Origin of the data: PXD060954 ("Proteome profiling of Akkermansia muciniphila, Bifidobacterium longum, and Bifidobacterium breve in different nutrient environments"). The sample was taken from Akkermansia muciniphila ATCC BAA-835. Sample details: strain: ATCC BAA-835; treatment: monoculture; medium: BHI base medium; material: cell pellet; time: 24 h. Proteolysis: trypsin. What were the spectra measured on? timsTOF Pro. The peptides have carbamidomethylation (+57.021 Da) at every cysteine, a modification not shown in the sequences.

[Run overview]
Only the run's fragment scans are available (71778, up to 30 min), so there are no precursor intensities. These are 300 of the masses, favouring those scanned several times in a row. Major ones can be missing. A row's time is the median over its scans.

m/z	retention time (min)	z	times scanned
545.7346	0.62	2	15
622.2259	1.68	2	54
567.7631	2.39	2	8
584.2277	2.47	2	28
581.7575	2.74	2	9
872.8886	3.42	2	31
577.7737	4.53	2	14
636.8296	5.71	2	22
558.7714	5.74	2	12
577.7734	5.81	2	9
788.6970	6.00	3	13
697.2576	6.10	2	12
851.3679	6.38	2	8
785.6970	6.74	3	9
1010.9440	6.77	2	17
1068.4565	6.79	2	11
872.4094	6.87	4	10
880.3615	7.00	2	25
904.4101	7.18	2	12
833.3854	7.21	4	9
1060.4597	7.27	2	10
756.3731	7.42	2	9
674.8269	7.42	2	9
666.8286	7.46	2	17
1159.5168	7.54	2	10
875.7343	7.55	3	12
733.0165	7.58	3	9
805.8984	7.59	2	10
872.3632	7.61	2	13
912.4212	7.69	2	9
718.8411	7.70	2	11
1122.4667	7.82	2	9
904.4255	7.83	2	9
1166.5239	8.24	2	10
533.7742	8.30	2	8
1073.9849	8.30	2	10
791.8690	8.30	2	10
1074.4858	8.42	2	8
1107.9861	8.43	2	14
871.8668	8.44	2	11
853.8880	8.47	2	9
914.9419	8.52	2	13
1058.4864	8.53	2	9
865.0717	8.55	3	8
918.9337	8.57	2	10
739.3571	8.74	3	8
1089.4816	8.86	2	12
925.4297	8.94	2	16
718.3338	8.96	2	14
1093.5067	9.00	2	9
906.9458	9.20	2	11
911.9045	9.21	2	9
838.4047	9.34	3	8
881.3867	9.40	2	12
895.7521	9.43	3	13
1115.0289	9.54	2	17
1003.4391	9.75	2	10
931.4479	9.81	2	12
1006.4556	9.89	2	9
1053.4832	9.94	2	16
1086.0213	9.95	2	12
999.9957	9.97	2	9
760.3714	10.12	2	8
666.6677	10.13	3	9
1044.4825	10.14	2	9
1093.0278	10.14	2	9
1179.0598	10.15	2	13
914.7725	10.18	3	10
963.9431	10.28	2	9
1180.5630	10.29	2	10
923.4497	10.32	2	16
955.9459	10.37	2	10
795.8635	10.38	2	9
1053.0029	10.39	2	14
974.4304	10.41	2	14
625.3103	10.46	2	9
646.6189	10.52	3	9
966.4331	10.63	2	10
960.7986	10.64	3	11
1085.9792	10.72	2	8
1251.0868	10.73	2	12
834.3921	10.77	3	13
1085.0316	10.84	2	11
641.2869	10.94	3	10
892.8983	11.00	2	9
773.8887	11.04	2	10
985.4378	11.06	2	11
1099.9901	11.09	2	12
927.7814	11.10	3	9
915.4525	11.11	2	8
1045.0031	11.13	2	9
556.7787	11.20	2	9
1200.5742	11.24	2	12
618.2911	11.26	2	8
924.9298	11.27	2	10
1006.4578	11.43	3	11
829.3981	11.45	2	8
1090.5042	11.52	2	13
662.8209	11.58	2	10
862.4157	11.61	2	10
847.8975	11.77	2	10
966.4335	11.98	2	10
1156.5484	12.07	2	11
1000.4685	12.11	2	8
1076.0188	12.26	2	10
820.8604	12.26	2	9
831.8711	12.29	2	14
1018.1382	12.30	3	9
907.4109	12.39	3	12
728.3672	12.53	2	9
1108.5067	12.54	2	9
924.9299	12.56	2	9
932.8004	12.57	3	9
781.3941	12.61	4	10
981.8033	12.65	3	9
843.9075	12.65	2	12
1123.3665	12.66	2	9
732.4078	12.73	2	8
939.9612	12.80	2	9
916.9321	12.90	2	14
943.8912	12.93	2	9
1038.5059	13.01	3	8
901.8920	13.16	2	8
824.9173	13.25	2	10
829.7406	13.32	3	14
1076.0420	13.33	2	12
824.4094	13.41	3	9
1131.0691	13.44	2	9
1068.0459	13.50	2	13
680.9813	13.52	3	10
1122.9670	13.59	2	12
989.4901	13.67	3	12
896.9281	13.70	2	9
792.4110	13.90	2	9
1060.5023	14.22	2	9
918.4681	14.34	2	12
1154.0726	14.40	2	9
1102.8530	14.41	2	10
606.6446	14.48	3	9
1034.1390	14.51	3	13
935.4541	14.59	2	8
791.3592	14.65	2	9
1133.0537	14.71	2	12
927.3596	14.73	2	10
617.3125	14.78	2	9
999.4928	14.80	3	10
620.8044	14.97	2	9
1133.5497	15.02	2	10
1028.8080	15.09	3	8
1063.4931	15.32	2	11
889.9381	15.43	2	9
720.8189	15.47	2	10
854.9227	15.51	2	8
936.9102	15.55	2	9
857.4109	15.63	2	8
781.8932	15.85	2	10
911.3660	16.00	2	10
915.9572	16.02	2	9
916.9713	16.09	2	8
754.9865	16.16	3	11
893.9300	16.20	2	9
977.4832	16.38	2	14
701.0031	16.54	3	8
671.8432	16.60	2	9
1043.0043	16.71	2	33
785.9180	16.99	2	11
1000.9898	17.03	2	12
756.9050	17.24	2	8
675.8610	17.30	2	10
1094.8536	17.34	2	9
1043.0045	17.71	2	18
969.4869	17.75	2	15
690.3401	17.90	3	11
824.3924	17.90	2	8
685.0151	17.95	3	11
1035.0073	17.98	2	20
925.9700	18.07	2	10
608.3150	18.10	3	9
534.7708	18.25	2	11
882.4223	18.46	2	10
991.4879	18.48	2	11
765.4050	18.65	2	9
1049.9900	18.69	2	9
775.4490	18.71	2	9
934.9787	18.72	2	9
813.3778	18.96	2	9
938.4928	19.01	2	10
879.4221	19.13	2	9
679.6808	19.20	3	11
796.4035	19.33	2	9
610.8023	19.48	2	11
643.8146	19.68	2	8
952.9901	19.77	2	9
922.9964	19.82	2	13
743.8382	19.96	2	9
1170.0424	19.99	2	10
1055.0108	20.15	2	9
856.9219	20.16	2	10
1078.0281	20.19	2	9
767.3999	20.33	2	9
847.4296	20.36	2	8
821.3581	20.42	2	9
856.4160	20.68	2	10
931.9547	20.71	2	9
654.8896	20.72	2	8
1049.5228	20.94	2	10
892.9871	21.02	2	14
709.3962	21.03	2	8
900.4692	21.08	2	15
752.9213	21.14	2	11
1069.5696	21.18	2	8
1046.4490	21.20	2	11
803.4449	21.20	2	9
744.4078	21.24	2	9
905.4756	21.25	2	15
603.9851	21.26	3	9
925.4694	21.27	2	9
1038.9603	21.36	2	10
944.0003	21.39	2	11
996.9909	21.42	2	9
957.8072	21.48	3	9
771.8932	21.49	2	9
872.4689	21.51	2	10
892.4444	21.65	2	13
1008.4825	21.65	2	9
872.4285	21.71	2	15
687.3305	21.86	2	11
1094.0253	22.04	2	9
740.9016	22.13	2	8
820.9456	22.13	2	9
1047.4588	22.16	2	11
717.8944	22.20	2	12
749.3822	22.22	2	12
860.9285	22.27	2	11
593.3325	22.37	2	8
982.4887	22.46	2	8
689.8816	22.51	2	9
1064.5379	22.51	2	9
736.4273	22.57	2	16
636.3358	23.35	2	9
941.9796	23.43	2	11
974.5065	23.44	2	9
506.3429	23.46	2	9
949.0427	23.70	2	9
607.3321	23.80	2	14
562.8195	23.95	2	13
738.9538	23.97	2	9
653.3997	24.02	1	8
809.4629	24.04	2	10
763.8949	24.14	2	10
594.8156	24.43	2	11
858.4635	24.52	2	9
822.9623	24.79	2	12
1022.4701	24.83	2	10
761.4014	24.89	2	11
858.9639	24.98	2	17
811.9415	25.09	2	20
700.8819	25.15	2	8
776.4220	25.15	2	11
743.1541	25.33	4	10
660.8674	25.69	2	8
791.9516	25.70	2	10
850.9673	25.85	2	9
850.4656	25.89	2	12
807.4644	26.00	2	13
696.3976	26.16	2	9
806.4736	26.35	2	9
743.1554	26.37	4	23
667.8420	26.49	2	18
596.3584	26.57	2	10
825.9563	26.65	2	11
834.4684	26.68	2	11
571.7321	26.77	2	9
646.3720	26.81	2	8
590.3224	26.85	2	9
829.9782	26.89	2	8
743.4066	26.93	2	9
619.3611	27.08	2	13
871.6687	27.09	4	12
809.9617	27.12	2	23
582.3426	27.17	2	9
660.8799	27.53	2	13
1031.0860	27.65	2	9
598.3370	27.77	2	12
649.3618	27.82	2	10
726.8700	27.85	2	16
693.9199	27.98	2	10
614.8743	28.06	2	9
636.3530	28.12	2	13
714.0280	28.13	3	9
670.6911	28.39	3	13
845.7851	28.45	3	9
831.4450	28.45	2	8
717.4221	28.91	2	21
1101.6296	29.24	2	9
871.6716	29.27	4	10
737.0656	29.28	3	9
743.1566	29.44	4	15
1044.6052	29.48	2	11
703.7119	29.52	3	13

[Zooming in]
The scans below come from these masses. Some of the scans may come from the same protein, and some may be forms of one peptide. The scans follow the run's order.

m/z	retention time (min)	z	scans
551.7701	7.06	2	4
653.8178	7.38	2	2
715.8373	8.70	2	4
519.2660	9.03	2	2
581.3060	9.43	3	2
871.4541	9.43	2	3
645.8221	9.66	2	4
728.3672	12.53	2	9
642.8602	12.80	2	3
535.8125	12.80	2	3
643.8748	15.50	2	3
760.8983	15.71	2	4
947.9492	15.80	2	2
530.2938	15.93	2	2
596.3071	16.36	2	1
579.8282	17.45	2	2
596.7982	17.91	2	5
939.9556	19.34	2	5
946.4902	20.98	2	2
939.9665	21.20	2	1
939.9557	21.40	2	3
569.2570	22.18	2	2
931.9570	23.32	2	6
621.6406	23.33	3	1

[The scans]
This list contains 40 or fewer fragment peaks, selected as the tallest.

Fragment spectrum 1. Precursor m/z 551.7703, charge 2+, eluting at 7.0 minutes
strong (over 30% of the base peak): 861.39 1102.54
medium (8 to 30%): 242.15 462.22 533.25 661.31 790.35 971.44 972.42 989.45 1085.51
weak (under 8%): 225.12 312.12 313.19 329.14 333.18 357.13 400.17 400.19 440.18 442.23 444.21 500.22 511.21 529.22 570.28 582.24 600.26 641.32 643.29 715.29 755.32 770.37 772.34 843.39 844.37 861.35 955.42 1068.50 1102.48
Possible identities:
1. LQAEQAEADK 99%
Peaks accounted for:
861.39: y8
1102.54: prec
989.45: y9
533.25: y5
790.35: y7
971.44: y9-H2O
661.31: y6
242.15: b2
972.42: y9-NH3
462.22: y4
333.18: y3
313.19: b3
329.14: internal-QAE
442.23: b4
844.37: y8-NH3
225.12: b2-NH3
772.34: y7-H2O
444.21: y4-H2O
843.39: y8-H2O
770.37: b7
641.32: b6
570.28: b5

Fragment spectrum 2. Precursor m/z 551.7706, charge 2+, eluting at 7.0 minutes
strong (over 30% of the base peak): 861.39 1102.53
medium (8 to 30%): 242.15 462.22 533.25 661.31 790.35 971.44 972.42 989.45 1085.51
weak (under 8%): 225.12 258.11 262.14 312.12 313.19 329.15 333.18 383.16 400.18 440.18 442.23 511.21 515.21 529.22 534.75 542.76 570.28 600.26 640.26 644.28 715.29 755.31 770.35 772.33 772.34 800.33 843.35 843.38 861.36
The same precursor as scan 1 and at about the same time. Shared peaks include that scan's b5, y3, y4, y5, y6, y7, y8 and y9.
Possible identities:
1. LQAEQAEADK 99%
Peaks accounted for:
861.39: y8
1102.53: prec
790.35: y7
989.45: y9
533.25: y5
971.44: y9-H2O
661.31: y6
462.22: y4
972.42: y9-NH3
242.15: b2
333.18: y3
313.19: b3
644.28: y6-NH3
262.14: y2
442.23: b4
329.15: internal-QAE
570.28: b5
843.38: y8-H2O
772.34: y7-H2O
225.12: b2-NH3
400.18: internal-AEQA
258.11: internal-EQ

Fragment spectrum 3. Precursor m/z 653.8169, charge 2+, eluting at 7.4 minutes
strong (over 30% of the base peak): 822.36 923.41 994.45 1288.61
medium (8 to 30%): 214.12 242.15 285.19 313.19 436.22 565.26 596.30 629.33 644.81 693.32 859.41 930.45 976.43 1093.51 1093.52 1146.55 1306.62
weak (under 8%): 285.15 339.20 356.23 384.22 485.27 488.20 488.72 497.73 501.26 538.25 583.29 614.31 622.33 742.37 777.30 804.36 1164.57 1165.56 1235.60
Possible identities:
1. AAAVATEQEM(+15.99)AAK 99%
Peaks accounted for:
994.45: y9
923.41: y8
822.36: y7
1093.52: y10
565.26: y5
693.32: y6
285.19: a4
930.45: y9-CH4SO
1306.62: prec
313.19: b4
644.81: prec-H2O^2+
859.41: y8-CH4SO
214.12: b3
1146.55: y11-H2O
596.30: b7-H2O
629.33: y6-CH4SO
242.15: internal-AAV
436.22: y4
976.43: y9-H2O
1235.60: y12
497.73: y9^2+
384.22: b5
538.25: y10-H2O^2+
614.31: b7
488.72: y9-H2O^2+
742.37: b8
804.36: y7-H2O
485.27: b6
488.20: internal-TEQE
1164.57: y11

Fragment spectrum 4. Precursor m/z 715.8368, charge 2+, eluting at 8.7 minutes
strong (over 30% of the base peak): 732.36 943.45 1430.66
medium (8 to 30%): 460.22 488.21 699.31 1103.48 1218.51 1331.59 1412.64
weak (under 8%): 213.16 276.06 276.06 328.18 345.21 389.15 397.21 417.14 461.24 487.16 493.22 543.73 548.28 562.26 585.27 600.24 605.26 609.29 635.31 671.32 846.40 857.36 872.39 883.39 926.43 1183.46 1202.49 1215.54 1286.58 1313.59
Possible identities:
1. VIDCPNPSSGQTR 99%
Peaks accounted for:
1430.66: prec
943.45: y9
732.36: y7
1103.48: y10
1218.51: y11
488.21: b4
699.31: b6
1331.59: y12
460.22: a4
328.18: b3
548.28: y5
846.40: y8
461.24: y4
635.31: y6
671.32: a6
543.73: y10-NH3^2+
926.43: y9-NH3
487.16: internal-DCPN
213.16: b2
276.06: internal-DC
585.27: b5
1313.59: y12-H2O
883.39: b8

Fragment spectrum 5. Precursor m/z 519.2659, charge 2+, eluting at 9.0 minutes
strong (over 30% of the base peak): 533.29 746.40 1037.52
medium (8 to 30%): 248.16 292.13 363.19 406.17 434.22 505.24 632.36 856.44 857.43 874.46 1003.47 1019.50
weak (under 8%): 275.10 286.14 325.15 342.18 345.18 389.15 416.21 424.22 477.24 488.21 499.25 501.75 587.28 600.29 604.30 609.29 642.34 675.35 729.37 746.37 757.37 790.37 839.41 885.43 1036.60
Possible identities:
1. YQNVVADTK 99%
Peaks accounted for:
746.40: y7
533.29: y5
1037.52: prec
632.36: y6
874.46: y8
857.43: y8-NH3
292.13: b2
434.22: y4
406.17: b3
505.24: b4
248.16: y2
363.19: y3
856.44: y8-H2O
275.10: b2-NH3
729.37: y7-NH3
477.24: a4
345.18: y3-H2O
389.15: b3-NH3
790.37: b7
587.28: b5-NH3
416.21: y4-H2O
342.18: internal-QNV
604.30: b5
675.35: b6
488.21: b4-NH3

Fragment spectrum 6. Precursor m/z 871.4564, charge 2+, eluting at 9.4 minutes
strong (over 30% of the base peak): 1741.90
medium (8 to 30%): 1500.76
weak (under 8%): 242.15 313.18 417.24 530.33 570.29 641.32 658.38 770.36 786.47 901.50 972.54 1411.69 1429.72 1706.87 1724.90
Compared with scan 2, this peptide measures about 639.37 Da heavier. The peaks in common include scan 2's b2, b3 and b5. Moved by the same mass: scan 2's y2 to 901.50 (y8 here), y3 to 972.54 (y9 here), y7 to 1429.72 (y13 here), y8 to 1500.76 (y14 here).
Possible identities:
1. LQAEQAEADKQIAQAK 99%
Peaks accounted for:
1741.90: prec
1500.76: y14
1429.72: y13
417.24: y4
242.15: b2
570.29: b5
641.32: b6
313.18: b3
530.33: y5
770.36: b7
658.38: y6
972.54: y9
786.47: y7
901.50: y8
1411.69: y13-H2O

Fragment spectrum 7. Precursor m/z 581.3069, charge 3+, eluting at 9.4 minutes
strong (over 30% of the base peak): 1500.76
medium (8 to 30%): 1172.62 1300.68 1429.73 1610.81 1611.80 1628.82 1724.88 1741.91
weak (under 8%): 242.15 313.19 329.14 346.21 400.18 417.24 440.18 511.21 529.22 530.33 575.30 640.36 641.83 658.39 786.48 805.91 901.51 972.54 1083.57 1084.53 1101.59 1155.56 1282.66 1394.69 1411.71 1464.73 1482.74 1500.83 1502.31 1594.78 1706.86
Same neutral mass as scan 6, at another charge and at about the same time. Recurring here: scan 6's y4, y5, y6, y7, y8, y9, y13 and y14.
Possible identities:
1. LQAEQAEADKQIAQAK 99%
Peaks accounted for:
1500.76: y14
1611.80: y15-NH3
1741.91: prec
1628.82: y15
1429.73: y13
1610.81: y15-H2O
1300.68: y12
1172.62: y11
242.15: b2
1101.59: y10
1411.71: y13-H2O
972.54: y9
658.39: y6
417.24: y4
641.83: y12-H2O^2+
530.33: y5
901.51: y8
786.48: y7
329.14: internal-QAE
313.19: b3
575.30: prec-H2O^3+
400.18: internal-AEQA
1084.53: b10
805.91: y15-H2O^2+
346.21: y3
1083.57: y10-H2O

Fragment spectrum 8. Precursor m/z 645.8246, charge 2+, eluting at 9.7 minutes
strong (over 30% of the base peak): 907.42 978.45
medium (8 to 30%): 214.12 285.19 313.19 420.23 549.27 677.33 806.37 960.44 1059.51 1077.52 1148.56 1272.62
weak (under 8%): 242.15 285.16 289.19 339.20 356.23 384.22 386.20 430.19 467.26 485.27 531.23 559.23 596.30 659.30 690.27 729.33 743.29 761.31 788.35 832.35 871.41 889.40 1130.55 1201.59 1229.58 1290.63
Against scan 3, the neutral mass is about 15.98 Da lighter. Shared peaks include that scan's b3, b4, b5 and b6. Moved by the same mass: that scan's y4 to 420.23, y5 to 549.27, y6 to 677.33, y7 to 806.37, y8 to 907.42.
Possible identities:
1. AAAVATEQEMAAK 90%
Peaks accounted for:
978.45: y9
907.42: y8
806.37: y7
1077.52: y10
677.33: y6
313.19: b4
285.19: a4
960.44: y9-H2O
1148.56: y11
214.12: b3
1059.51: y10-H2O
549.27: y5
420.23: y4
384.22: b5
1130.55: y11-H2O
289.19: y3
889.40: y8-H2O
356.23: a5
1290.63: prec
242.15: internal-AAV
1201.59: y12-H2O
485.27: b6
467.26: b6-H2O
871.41: b9
596.30: b7-H2O
430.19: internal-ATEQ

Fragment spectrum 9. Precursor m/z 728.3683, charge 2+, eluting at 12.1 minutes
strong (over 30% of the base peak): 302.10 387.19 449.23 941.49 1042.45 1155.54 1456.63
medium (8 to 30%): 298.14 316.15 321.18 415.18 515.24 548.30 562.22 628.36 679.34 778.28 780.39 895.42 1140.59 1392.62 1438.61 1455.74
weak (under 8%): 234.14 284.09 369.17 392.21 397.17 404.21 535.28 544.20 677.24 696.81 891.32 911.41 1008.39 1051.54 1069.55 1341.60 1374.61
Possible identities:
1. DSIAQPDTPPSSIK 90%
Peaks accounted for:
941.49: y9
387.19: b4
628.36: y6
515.24: b5
316.15: b3
298.14: b3-H2O
1140.59: y11
1051.54: y10-H2O
535.28: y10^2+
1069.55: y10
369.17: b4-H2O
Probably mixed in: DGEIM(+15.99)DTMVGASSK (2+, m/z 728.81): y2 234.14, b3 302.10, y3 321.18, y4 392.21, b4 415.18, y5 449.23, y6 548.30, b5 562.22, b6 677.24, y7 679.34, b7 778.28, y8 780.39, y9 895.42, b9 1008.39, y10 1042.45, y11 1155.54, y13 1341.60

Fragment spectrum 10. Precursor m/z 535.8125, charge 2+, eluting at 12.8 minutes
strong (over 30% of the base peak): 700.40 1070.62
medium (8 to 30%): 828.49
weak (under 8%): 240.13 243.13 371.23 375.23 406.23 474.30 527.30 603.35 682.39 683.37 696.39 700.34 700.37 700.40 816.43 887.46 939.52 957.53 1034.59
Possible identities:
1. LEKPEVISR 99%
Peaks accounted for:
1070.62: prec
828.49: y7
957.53: y8
603.35: y5
474.30: y4
371.23: b3
939.52: y8-H2O
700.40: y6
527.30: prec-NH3^2+
683.37: y6-NH3
375.23: y3
682.39: y6-H2O
406.23: y7-NH3^2+
243.13: b2
696.39: b6

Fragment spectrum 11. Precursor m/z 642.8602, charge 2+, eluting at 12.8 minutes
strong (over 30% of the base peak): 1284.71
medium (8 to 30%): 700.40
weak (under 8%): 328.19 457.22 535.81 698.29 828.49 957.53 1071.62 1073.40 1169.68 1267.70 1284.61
Compared with scan 10, this peptide measures about 214.10 Da heavier. Recurring here: that scan's y6, y7 and y8. Moved by the same mass: scan 10's b2 to 457.22 (b4 here).
Possible identities:
1. DVLEKPEVISR 99%
Peaks accounted for:
1284.71: prec
700.40: y6
828.49: y7
957.53: y8
457.22: b4
535.81: y9^2+
328.19: b3
1169.68: y10

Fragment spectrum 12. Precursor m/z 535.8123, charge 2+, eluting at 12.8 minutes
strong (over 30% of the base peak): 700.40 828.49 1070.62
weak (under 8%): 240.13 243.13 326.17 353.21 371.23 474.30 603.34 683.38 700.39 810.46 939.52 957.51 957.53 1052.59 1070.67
Same precursor as scan 10 and at about the same time. Recurring here: that scan's b2, b3, y4, y5, y6, y7 and y8.
Possible identities:
1. LEKPEVISR 99%
Peaks accounted for:
1070.62: prec
700.40: y6
828.49: y7
957.53: y8
603.34: y5
474.30: y4
939.52: y8-H2O
243.13: b2
371.23: b3
683.38: y6-NH3
326.17: internal-PEV
353.21: b3-H2O

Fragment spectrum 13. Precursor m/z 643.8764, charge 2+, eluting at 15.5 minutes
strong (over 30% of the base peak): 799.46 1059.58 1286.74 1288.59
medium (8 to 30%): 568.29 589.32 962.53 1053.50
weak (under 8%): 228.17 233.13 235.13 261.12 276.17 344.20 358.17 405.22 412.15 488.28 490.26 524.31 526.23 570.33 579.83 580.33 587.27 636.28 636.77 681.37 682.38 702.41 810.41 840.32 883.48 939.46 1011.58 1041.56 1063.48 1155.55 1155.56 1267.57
Possible identities:
1. KVPYPLVVDTR 99%
Peaks accounted for:
1286.74: prec
1059.58: y9
799.46: y7
589.32: y5
962.53: y8
276.17: y2
228.17: b2
1011.58: b9
702.41: y6
261.12: internal-PY
490.26: y4
233.13: internal-PY-CO
570.33: internal-PYPLV
524.31: internal-PLVVD
488.28: b4
579.83: y10^2+
358.17: internal-PYP
Probably mixed in: MTNEELYMVR (2+, m/z 643.30): y3 405.22, y4 568.29, y5 681.37, y6 810.41, y7 939.46, y8 1053.50

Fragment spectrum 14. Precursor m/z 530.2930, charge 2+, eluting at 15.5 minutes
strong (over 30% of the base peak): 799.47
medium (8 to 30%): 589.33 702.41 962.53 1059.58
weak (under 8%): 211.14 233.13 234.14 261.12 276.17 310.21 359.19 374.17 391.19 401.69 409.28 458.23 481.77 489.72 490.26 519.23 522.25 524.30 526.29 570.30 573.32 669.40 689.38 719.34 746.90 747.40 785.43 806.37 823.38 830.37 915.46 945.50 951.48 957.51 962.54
Compared with scan 13, this peptide measures about 227.17 Da lighter. The peaks in common include scan 13's y2, y4, y5, y6, y7 and y8. Moved by the same mass: scan 13's b4 to 261.12 (b2 here).
Possible identities:
1. PYPLVVDTR 99%
Peaks accounted for:
799.47: y7
589.33: y5
702.41: y6
1059.58: prec
962.53: y8
490.26: y4
261.12: b2
276.17: y2
233.13: a2
524.30: internal-PLVVD
391.19: y3
481.77: y8^2+
945.50: y8-NH3
310.21: internal-PLV
374.17: y3-NH3
409.28: internal-PLVV
669.40: b6
211.14: internal-PL

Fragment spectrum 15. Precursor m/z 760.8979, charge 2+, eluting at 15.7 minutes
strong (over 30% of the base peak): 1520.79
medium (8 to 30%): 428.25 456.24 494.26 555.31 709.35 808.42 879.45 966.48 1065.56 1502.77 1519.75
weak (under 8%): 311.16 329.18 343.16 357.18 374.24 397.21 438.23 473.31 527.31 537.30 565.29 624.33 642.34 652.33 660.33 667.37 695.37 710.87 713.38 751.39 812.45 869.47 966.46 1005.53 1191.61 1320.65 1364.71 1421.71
Possible identities:
1. VGEGIVSAVGSAPSYK 99%
Peaks accounted for:
1520.79: prec
709.35: y7
966.48: y10
1065.56: y11
808.42: y8
494.26: y4
428.25: a5
555.31: b6
456.24: b5
879.45: y9
812.45: b9
713.38: b8
527.31: a6
1421.71: y15
652.33: y6
695.37: b8-H2O
642.34: b7
565.29: y5
357.18: internal-GEGI
343.16: b4
624.33: b7-H2O
438.23: b5-H2O
869.47: b10
1364.71: y14
397.21: y3
537.30: b6-H2O

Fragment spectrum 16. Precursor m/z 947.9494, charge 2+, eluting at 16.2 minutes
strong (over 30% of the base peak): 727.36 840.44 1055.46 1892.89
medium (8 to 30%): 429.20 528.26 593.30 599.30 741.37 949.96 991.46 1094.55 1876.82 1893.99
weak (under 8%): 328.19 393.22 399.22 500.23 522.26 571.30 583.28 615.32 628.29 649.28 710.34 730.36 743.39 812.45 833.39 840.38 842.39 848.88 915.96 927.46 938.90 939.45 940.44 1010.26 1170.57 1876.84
Possible identities:
1. VVEAEAQIPM(+15.99)AM(+15.99)AEAFR 99%
Peaks accounted for:
1055.46: y9
840.44: b8
727.36: b7
599.30: b6
528.26: b5
429.20: internal-VEAE
593.30: y5
991.46: y9-CH4SO
840.38: y15-NH3^2+
399.22: b4
710.34: b7-NH3
848.88: y15^2+
812.45: a8
915.96: prec-CH4SO^2+
393.22: y3
522.26: y4
328.19: b3

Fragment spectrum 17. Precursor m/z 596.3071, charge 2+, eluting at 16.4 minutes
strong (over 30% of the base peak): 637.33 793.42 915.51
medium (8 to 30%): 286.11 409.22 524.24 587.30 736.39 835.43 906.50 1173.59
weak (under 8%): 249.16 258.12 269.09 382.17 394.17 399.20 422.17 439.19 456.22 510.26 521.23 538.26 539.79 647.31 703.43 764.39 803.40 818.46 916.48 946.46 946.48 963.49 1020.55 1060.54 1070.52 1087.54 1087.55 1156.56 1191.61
Possible identities:
1. NGNLGVLDYAR 99%
Peaks accounted for:
793.42: y7
637.33: y5
906.50: y8
736.39: y6
524.24: y4
286.11: b3
409.22: y3
587.30: prec-H2O^2+
439.19: b5-NH3
399.20: b4
1020.55: y9
1191.61: prec
538.26: b6-NH3
1060.54: y10-NH3
382.17: b4-NH3
456.22: b5
946.46: b9
258.12: a3
269.09: b3-NH3

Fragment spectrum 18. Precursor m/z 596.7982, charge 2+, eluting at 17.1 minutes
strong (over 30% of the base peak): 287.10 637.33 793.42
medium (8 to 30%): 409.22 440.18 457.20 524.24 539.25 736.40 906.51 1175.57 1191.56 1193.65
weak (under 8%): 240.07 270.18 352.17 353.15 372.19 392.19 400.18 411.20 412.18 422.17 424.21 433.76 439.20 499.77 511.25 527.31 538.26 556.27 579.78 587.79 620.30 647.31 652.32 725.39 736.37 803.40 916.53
Against scan 17, the neutral mass is about 0.98 Da heavier. Recurring here: scan 17's y3, y4, y5, y6, y7 and y8. Shifted by that mass: scan 17's b3 to 287.10, b4 to 400.18, b5 to 457.20.
Possible identities:
1. N(+0.98)GNLGVLDYAR 70%
2. NGN(+0.98)LGVLDYAR 25%
The site of the modification is ambiguous.
Peaks accounted for under the best match:
793.42: y7
637.33: y5
287.10: b3
736.40: y6
524.24: y4
906.51: y8
409.22: y3
440.18: b5-NH3
539.25: b6-NH3
457.20: b5
400.18: b4
556.27: b6
392.19: y3-NH3
439.20: b5-H2O
538.26: b6-H2O
270.18: internal-LGV
652.32: b7-NH3
620.30: y5-NH3
587.79: prec-H2O^2+

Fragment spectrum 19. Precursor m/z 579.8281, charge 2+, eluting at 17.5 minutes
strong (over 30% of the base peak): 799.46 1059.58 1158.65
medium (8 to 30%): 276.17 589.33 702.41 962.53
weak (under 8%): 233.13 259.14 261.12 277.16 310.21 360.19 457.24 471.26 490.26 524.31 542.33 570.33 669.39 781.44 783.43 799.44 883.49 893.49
Compared with scan 14, the neutral mass is about 99.07 Da heavier. Shared peaks include that scan's y2, y4, y5, y6, y7 and y8. Shifted by that mass: scan 14's b2 to 360.19 (b3 here).
Possible identities:
1. VPYPLVVDTR 99%
Peaks accounted for:
799.46: y7
1158.65: prec
1059.58: y9
962.53: y8
589.33: y5
276.17: y2
702.41: y6
490.26: y4
360.19: b3
261.12: internal-PY
883.49: b8
233.13: internal-PY-CO
524.31: internal-PLVVD
570.33: b5
669.39: b6
457.24: b4
542.33: a5
310.21: internal-PLV
471.26: internal-PYPL

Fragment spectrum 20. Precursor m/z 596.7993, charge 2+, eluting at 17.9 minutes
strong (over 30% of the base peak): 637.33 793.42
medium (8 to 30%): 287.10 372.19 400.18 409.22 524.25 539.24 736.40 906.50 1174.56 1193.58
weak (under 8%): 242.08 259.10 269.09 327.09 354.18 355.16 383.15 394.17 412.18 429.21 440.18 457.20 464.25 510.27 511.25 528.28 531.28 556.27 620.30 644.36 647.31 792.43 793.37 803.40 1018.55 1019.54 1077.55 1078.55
Against scan 17, the neutral mass is about 0.98 Da heavier. The peaks in common include scan 17's y3, y4, y5, y6, y7 and y8. Moved by the same mass: scan 17's b3 to 287.10, b4 to 400.18, b5 to 457.20.
Possible identities:
1. NGN(+0.98)LGVLDYAR 75%
2. N(+0.98)GNLGVLDYAR 20%
The site of the modification is ambiguous.
Peaks accounted for under the best match:
793.42: y7
637.33: y5
524.25: y4
736.40: y6
287.10: b3
400.18: b4
906.50: y8
409.22: y3
372.19: a4
539.24: b6-NH3
556.27: b6
440.18: b5-NH3
1078.55: y10
269.09: b3-H2O
259.10: a3
528.28: a6
429.21: a5
383.15: b4-NH3
620.30: y5-NH3
457.20: b5

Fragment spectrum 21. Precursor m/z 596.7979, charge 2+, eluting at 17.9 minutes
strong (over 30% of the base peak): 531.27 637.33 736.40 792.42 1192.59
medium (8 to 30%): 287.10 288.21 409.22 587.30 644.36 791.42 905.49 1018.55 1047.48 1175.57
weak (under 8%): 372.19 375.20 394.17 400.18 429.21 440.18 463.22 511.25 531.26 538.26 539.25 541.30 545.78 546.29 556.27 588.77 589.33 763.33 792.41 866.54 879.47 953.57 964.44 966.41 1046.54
Against scan 17, the neutral mass is about 0.98 Da heavier. The peaks in common include that scan's y3, y5 and y6. Moved by the same mass: that scan's b3 to 287.10, b4 to 400.18.
Possible identities:
1. N(+0.98)GNLGVLDYAR 70%
2. NGN(+0.98)LGVLDYAR 25%
The site of the modification is ambiguous.
Peaks accounted for under the best match:
637.33: y5
736.40: y6
1192.59: prec
287.10: b3
409.22: y3
372.19: a4
539.25: b6-NH3
440.18: b5-NH3
400.18: b4
556.27: b6
463.22: internal-LDYA
538.26: b6-H2O

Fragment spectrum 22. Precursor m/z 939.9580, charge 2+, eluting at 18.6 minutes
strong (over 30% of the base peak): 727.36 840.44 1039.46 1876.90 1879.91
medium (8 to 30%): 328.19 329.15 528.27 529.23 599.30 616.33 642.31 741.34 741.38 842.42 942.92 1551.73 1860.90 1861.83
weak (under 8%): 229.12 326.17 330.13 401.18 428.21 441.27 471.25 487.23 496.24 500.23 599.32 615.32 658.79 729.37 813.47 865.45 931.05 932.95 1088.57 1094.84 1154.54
Against scan 16, the neutral mass is about 15.98 Da lighter. The peaks in common include scan 16's b3, b5, b6, b7 and b8. Moved by the same mass: that scan's y9 to 1039.46.
Possible identities:
1. VVEAEAQIPMAM(+15.99)AEAFR 50%
2. VVEAEAQIPM(+15.99)AMAEAFR 35%
The site of the modification is ambiguous.
Peaks accounted for under the best match:
840.44: b8
1039.46: y9
727.36: b7
599.30: b6
528.27: b5
328.19: b3
1551.73: y14
229.12: internal-VE
330.13: internal-EAE

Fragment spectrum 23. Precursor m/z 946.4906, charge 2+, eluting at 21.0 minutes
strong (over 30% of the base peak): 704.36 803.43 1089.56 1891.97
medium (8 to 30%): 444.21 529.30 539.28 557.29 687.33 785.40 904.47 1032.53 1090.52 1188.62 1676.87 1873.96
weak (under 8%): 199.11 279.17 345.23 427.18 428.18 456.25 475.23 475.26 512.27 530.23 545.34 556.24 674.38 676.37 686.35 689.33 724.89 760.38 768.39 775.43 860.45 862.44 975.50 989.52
Possible identities:
1. TNLDLFVGGATEETVVAR 99%
Peaks accounted for:
1891.97: prec
1089.56: b11
704.36: b6
803.43: b7
444.21: b4
1188.62: y12
557.29: b5
904.47: y8
785.40: y7-H2O
1032.53: y10
687.33: b6-NH3
529.30: a5
1676.87: y16
539.28: b5-H2O
676.37: a6
975.50: y9
674.38: y6
775.43: a7
345.23: y3
860.45: b8
545.34: y5
427.18: b4-NH3
686.35: b6-H2O
456.25: internal-NLDL
724.89: y14^2+

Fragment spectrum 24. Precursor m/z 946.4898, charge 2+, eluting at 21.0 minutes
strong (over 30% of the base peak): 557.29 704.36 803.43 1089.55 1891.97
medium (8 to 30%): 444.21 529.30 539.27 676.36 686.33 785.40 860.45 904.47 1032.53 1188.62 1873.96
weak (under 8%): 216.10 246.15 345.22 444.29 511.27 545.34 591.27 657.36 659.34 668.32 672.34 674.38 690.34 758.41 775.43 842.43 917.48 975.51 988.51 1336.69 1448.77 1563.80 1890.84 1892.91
The same precursor as scan 23 and at about the same time. The peaks in common include scan 23's b11, y3, y5, y6, y8, y9, y10 and y12.
Possible identities:
1. TNLDLFVGGATEETVVAR 99%
Peaks accounted for:
1891.97: prec
803.43: b7
1089.55: b11
704.36: b6
557.29: b5
444.21: b4
1188.62: y12
785.40: y7-H2O
904.47: y8
1032.53: y10
860.45: b8
676.36: a6
529.30: a5
545.34: y5
842.43: b8-H2O
775.43: a7
674.38: y6
1448.77: y14
345.22: y3
988.51: b10
975.51: y9
659.34: y13-H2O^2+
444.29: y4
246.15: y2
216.10: b2
1563.80: y15
917.48: b9
657.36: y6-NH3

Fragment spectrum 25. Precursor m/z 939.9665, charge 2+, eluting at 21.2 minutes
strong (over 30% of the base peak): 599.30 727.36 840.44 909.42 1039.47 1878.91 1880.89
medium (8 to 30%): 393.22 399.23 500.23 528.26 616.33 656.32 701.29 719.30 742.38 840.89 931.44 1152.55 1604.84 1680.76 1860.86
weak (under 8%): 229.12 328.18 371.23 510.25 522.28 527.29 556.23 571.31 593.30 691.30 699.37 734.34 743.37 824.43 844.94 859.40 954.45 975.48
Possible identities:
1. VVEAEAQIPMAM(+15.99)AEAFR 50%
2. VVEAEAQIPM(+15.99)AMAEAFR 40%
The site of the modification is ambiguous.
Peaks accounted for under the best match:
1039.47: y9
1878.91: prec
840.44: b8
727.36: b7
599.30: b6
528.26: b5
1680.76: y15
399.23: b4
931.44: prec-NH3^2+
840.89: y15^2+
393.22: y3
1152.55: y10
328.18: b3
699.37: a7
593.30: y5
571.31: a6
510.25: b5-H2O
371.23: a4

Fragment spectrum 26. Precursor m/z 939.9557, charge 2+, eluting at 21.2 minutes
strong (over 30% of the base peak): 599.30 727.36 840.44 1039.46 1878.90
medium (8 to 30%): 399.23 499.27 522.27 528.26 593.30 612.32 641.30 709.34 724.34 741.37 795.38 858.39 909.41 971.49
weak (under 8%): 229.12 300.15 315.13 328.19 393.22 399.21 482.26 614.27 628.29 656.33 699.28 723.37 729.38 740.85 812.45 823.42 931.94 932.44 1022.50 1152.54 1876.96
Compared with scan 16, this peptide measures about 15.99 Da lighter. The peaks in common include that scan's b3, b5, b6, b7, b8, y3, y4 and y5. Shifted by that mass: scan 16's y9 to 1039.46.
Possible identities:
1. VVEAEAQIPM(+15.99)AMAEAFR 98%
Peaks accounted for:
840.44: b8
1878.90: prec
1039.46: y9
727.36: b7
599.30: b6
709.34: b7-H2O
522.27: y4
724.34: y6
795.38: y7
528.26: b5
593.30: y5
328.19: b3
1152.54: y10
740.85: y13^2+
393.22: y3
823.42: b8-NH3
812.45: a8
Probably mixed in: DLALNEAMIPLGSCTM(+15.99)K (2+, m/z 940.45): b2 229.12, b8 858.39, y8 909.41, b9 971.49, y9 1022.50

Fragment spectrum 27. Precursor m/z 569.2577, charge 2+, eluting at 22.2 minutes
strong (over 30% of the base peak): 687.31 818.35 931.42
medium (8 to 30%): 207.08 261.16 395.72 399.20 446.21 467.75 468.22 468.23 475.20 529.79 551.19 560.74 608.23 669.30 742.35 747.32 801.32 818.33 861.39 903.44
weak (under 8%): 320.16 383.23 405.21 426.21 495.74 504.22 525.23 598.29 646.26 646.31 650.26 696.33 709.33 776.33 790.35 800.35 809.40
Possible identities:
1. APVSMSNMLGM 40%
Peaks accounted for:
818.35: b8
687.31: b7
931.42: b9
669.30: b7-H2O
801.32: b8-NH3
903.44: a9
468.23: b5-H2O
207.08: y2
560.74: prec-NH3^2+
320.16: y3
800.35: b8-H2O
790.35: a8

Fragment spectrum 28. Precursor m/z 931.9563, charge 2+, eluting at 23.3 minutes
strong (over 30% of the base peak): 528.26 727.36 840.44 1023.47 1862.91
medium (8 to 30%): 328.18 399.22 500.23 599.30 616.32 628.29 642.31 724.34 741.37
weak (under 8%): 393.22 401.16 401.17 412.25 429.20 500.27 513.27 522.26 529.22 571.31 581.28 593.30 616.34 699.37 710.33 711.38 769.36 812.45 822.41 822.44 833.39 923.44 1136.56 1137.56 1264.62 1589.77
Against scan 26, this peptide measures about 16.00 Da lighter. Shared peaks include scan 26's b5, b6, b7, b8, y3, y4, y5 and y6. Shifted by that mass: scan 26's y9 to 1023.47, y10 to 1136.56.
Possible identities:
1. VVEAEAQIPMAMAEAFR 99%
Peaks accounted for:
1023.47: y9
840.44: b8
727.36: b7
1862.91: prec
528.26: b5
599.30: b6
724.34: y6
399.22: b4
328.18: b3
1137.56: y10 iso1
593.30: y5
812.45: a8
923.44: prec-NH3^2+
1136.56: y10
522.26: y4
393.22: y3
1264.62: y11
500.27: a5
401.16: internal-EAEA
822.44: b8-H2O
710.33: b7-NH3
571.31: a6
429.20: internal-VEAE
699.37: a7

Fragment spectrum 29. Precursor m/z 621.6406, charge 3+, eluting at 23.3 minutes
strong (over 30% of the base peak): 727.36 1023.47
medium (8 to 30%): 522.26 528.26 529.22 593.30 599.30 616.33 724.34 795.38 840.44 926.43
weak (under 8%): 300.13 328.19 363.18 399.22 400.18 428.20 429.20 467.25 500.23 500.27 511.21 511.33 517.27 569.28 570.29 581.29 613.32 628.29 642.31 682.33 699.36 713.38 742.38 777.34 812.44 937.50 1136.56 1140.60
Same neutral mass as scan 28, at another charge and at about the same time. Recurring here: scan 28's b6, b7, b8, y4, y5, y6, y9 and y10.
Possible identities:
1. VVEAEAQIPMAMAEAFR 99%
Peaks accounted for:
1023.47: y9
727.36: b7
724.34: y6
795.38: y7
599.30: b6
593.30: y5
528.26: b5
840.44: b8
926.43: y8
522.26: y4
429.20: internal-VEAE
328.19: b3
699.36: a7
500.27: a5
581.29: b6-H2O
399.22: b4
937.50: b9
1136.56: y10
400.18: internal-AEAQ

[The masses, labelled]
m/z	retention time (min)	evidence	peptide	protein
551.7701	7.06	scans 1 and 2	LQAEQAEADK	floA
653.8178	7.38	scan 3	AAAVATEQEM(+15.99)AAK	floA
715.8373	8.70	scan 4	VIDCPNPSSGQTR	floA
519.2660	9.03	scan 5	YQNVVADTK	floA
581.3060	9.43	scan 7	LQAEQAEADKQIAQAK	floA
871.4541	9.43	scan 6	LQAEQAEADKQIAQAK	floA
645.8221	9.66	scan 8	AAAVATEQEMAAK	floA
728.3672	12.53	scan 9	DSIAQPDTPPSSIK	floA
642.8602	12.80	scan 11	DVLEKPEVISR	floA
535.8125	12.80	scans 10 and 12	LEKPEVISR	floA
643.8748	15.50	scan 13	KVPYPLVVDTR	floA
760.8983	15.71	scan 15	VGEGIVSAVGSAPSYK	floA
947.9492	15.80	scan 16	VVEAEAQIPM(+15.99)AM(+15.99)AEAFR	floA
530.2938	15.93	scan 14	PYPLVVDTR	floA
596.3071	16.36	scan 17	NGNLGVLDYAR	floA
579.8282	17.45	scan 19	VPYPLVVDTR	floA
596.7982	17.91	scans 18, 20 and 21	NGN(+0.98)LGVLDYAR (site uncertain)	floA
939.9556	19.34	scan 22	VVEAEAQIPMAM(+15.99)AEAFR (site uncertain)	floA
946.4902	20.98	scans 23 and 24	TNLDLFVGGATEETVVAR	floA
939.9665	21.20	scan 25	VVEAEAQIPMAM(+15.99)AEAFR (site uncertain)	floA
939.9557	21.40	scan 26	VVEAEAQIPM(+15.99)AMAEAFR	floA
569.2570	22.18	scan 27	APVSMSNMLGM (only a guess)	floA, if the peptide is right
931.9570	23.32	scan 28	VVEAEAQIPMAMAEAFR	floA
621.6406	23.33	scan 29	VVEAEAQIPMAMAEAFR	floA

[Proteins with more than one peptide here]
- Scans 1, 2, 3, 4, 5, 6, 7, 8, 9, 10, 11, 12, 13, 14, 15, 16, 17, 18, 19, 20, 21, 22, 23, 24, 25, 26, 28 and 29: 15 peptides of Flotillin-like protein FloA (floA, B2UQ16). These scans cover residues 63-73, 146-158, 179-223, 256-271, 277-289, 297-333 and 336-349 of its 349 residues. Scan 27 may belong here too.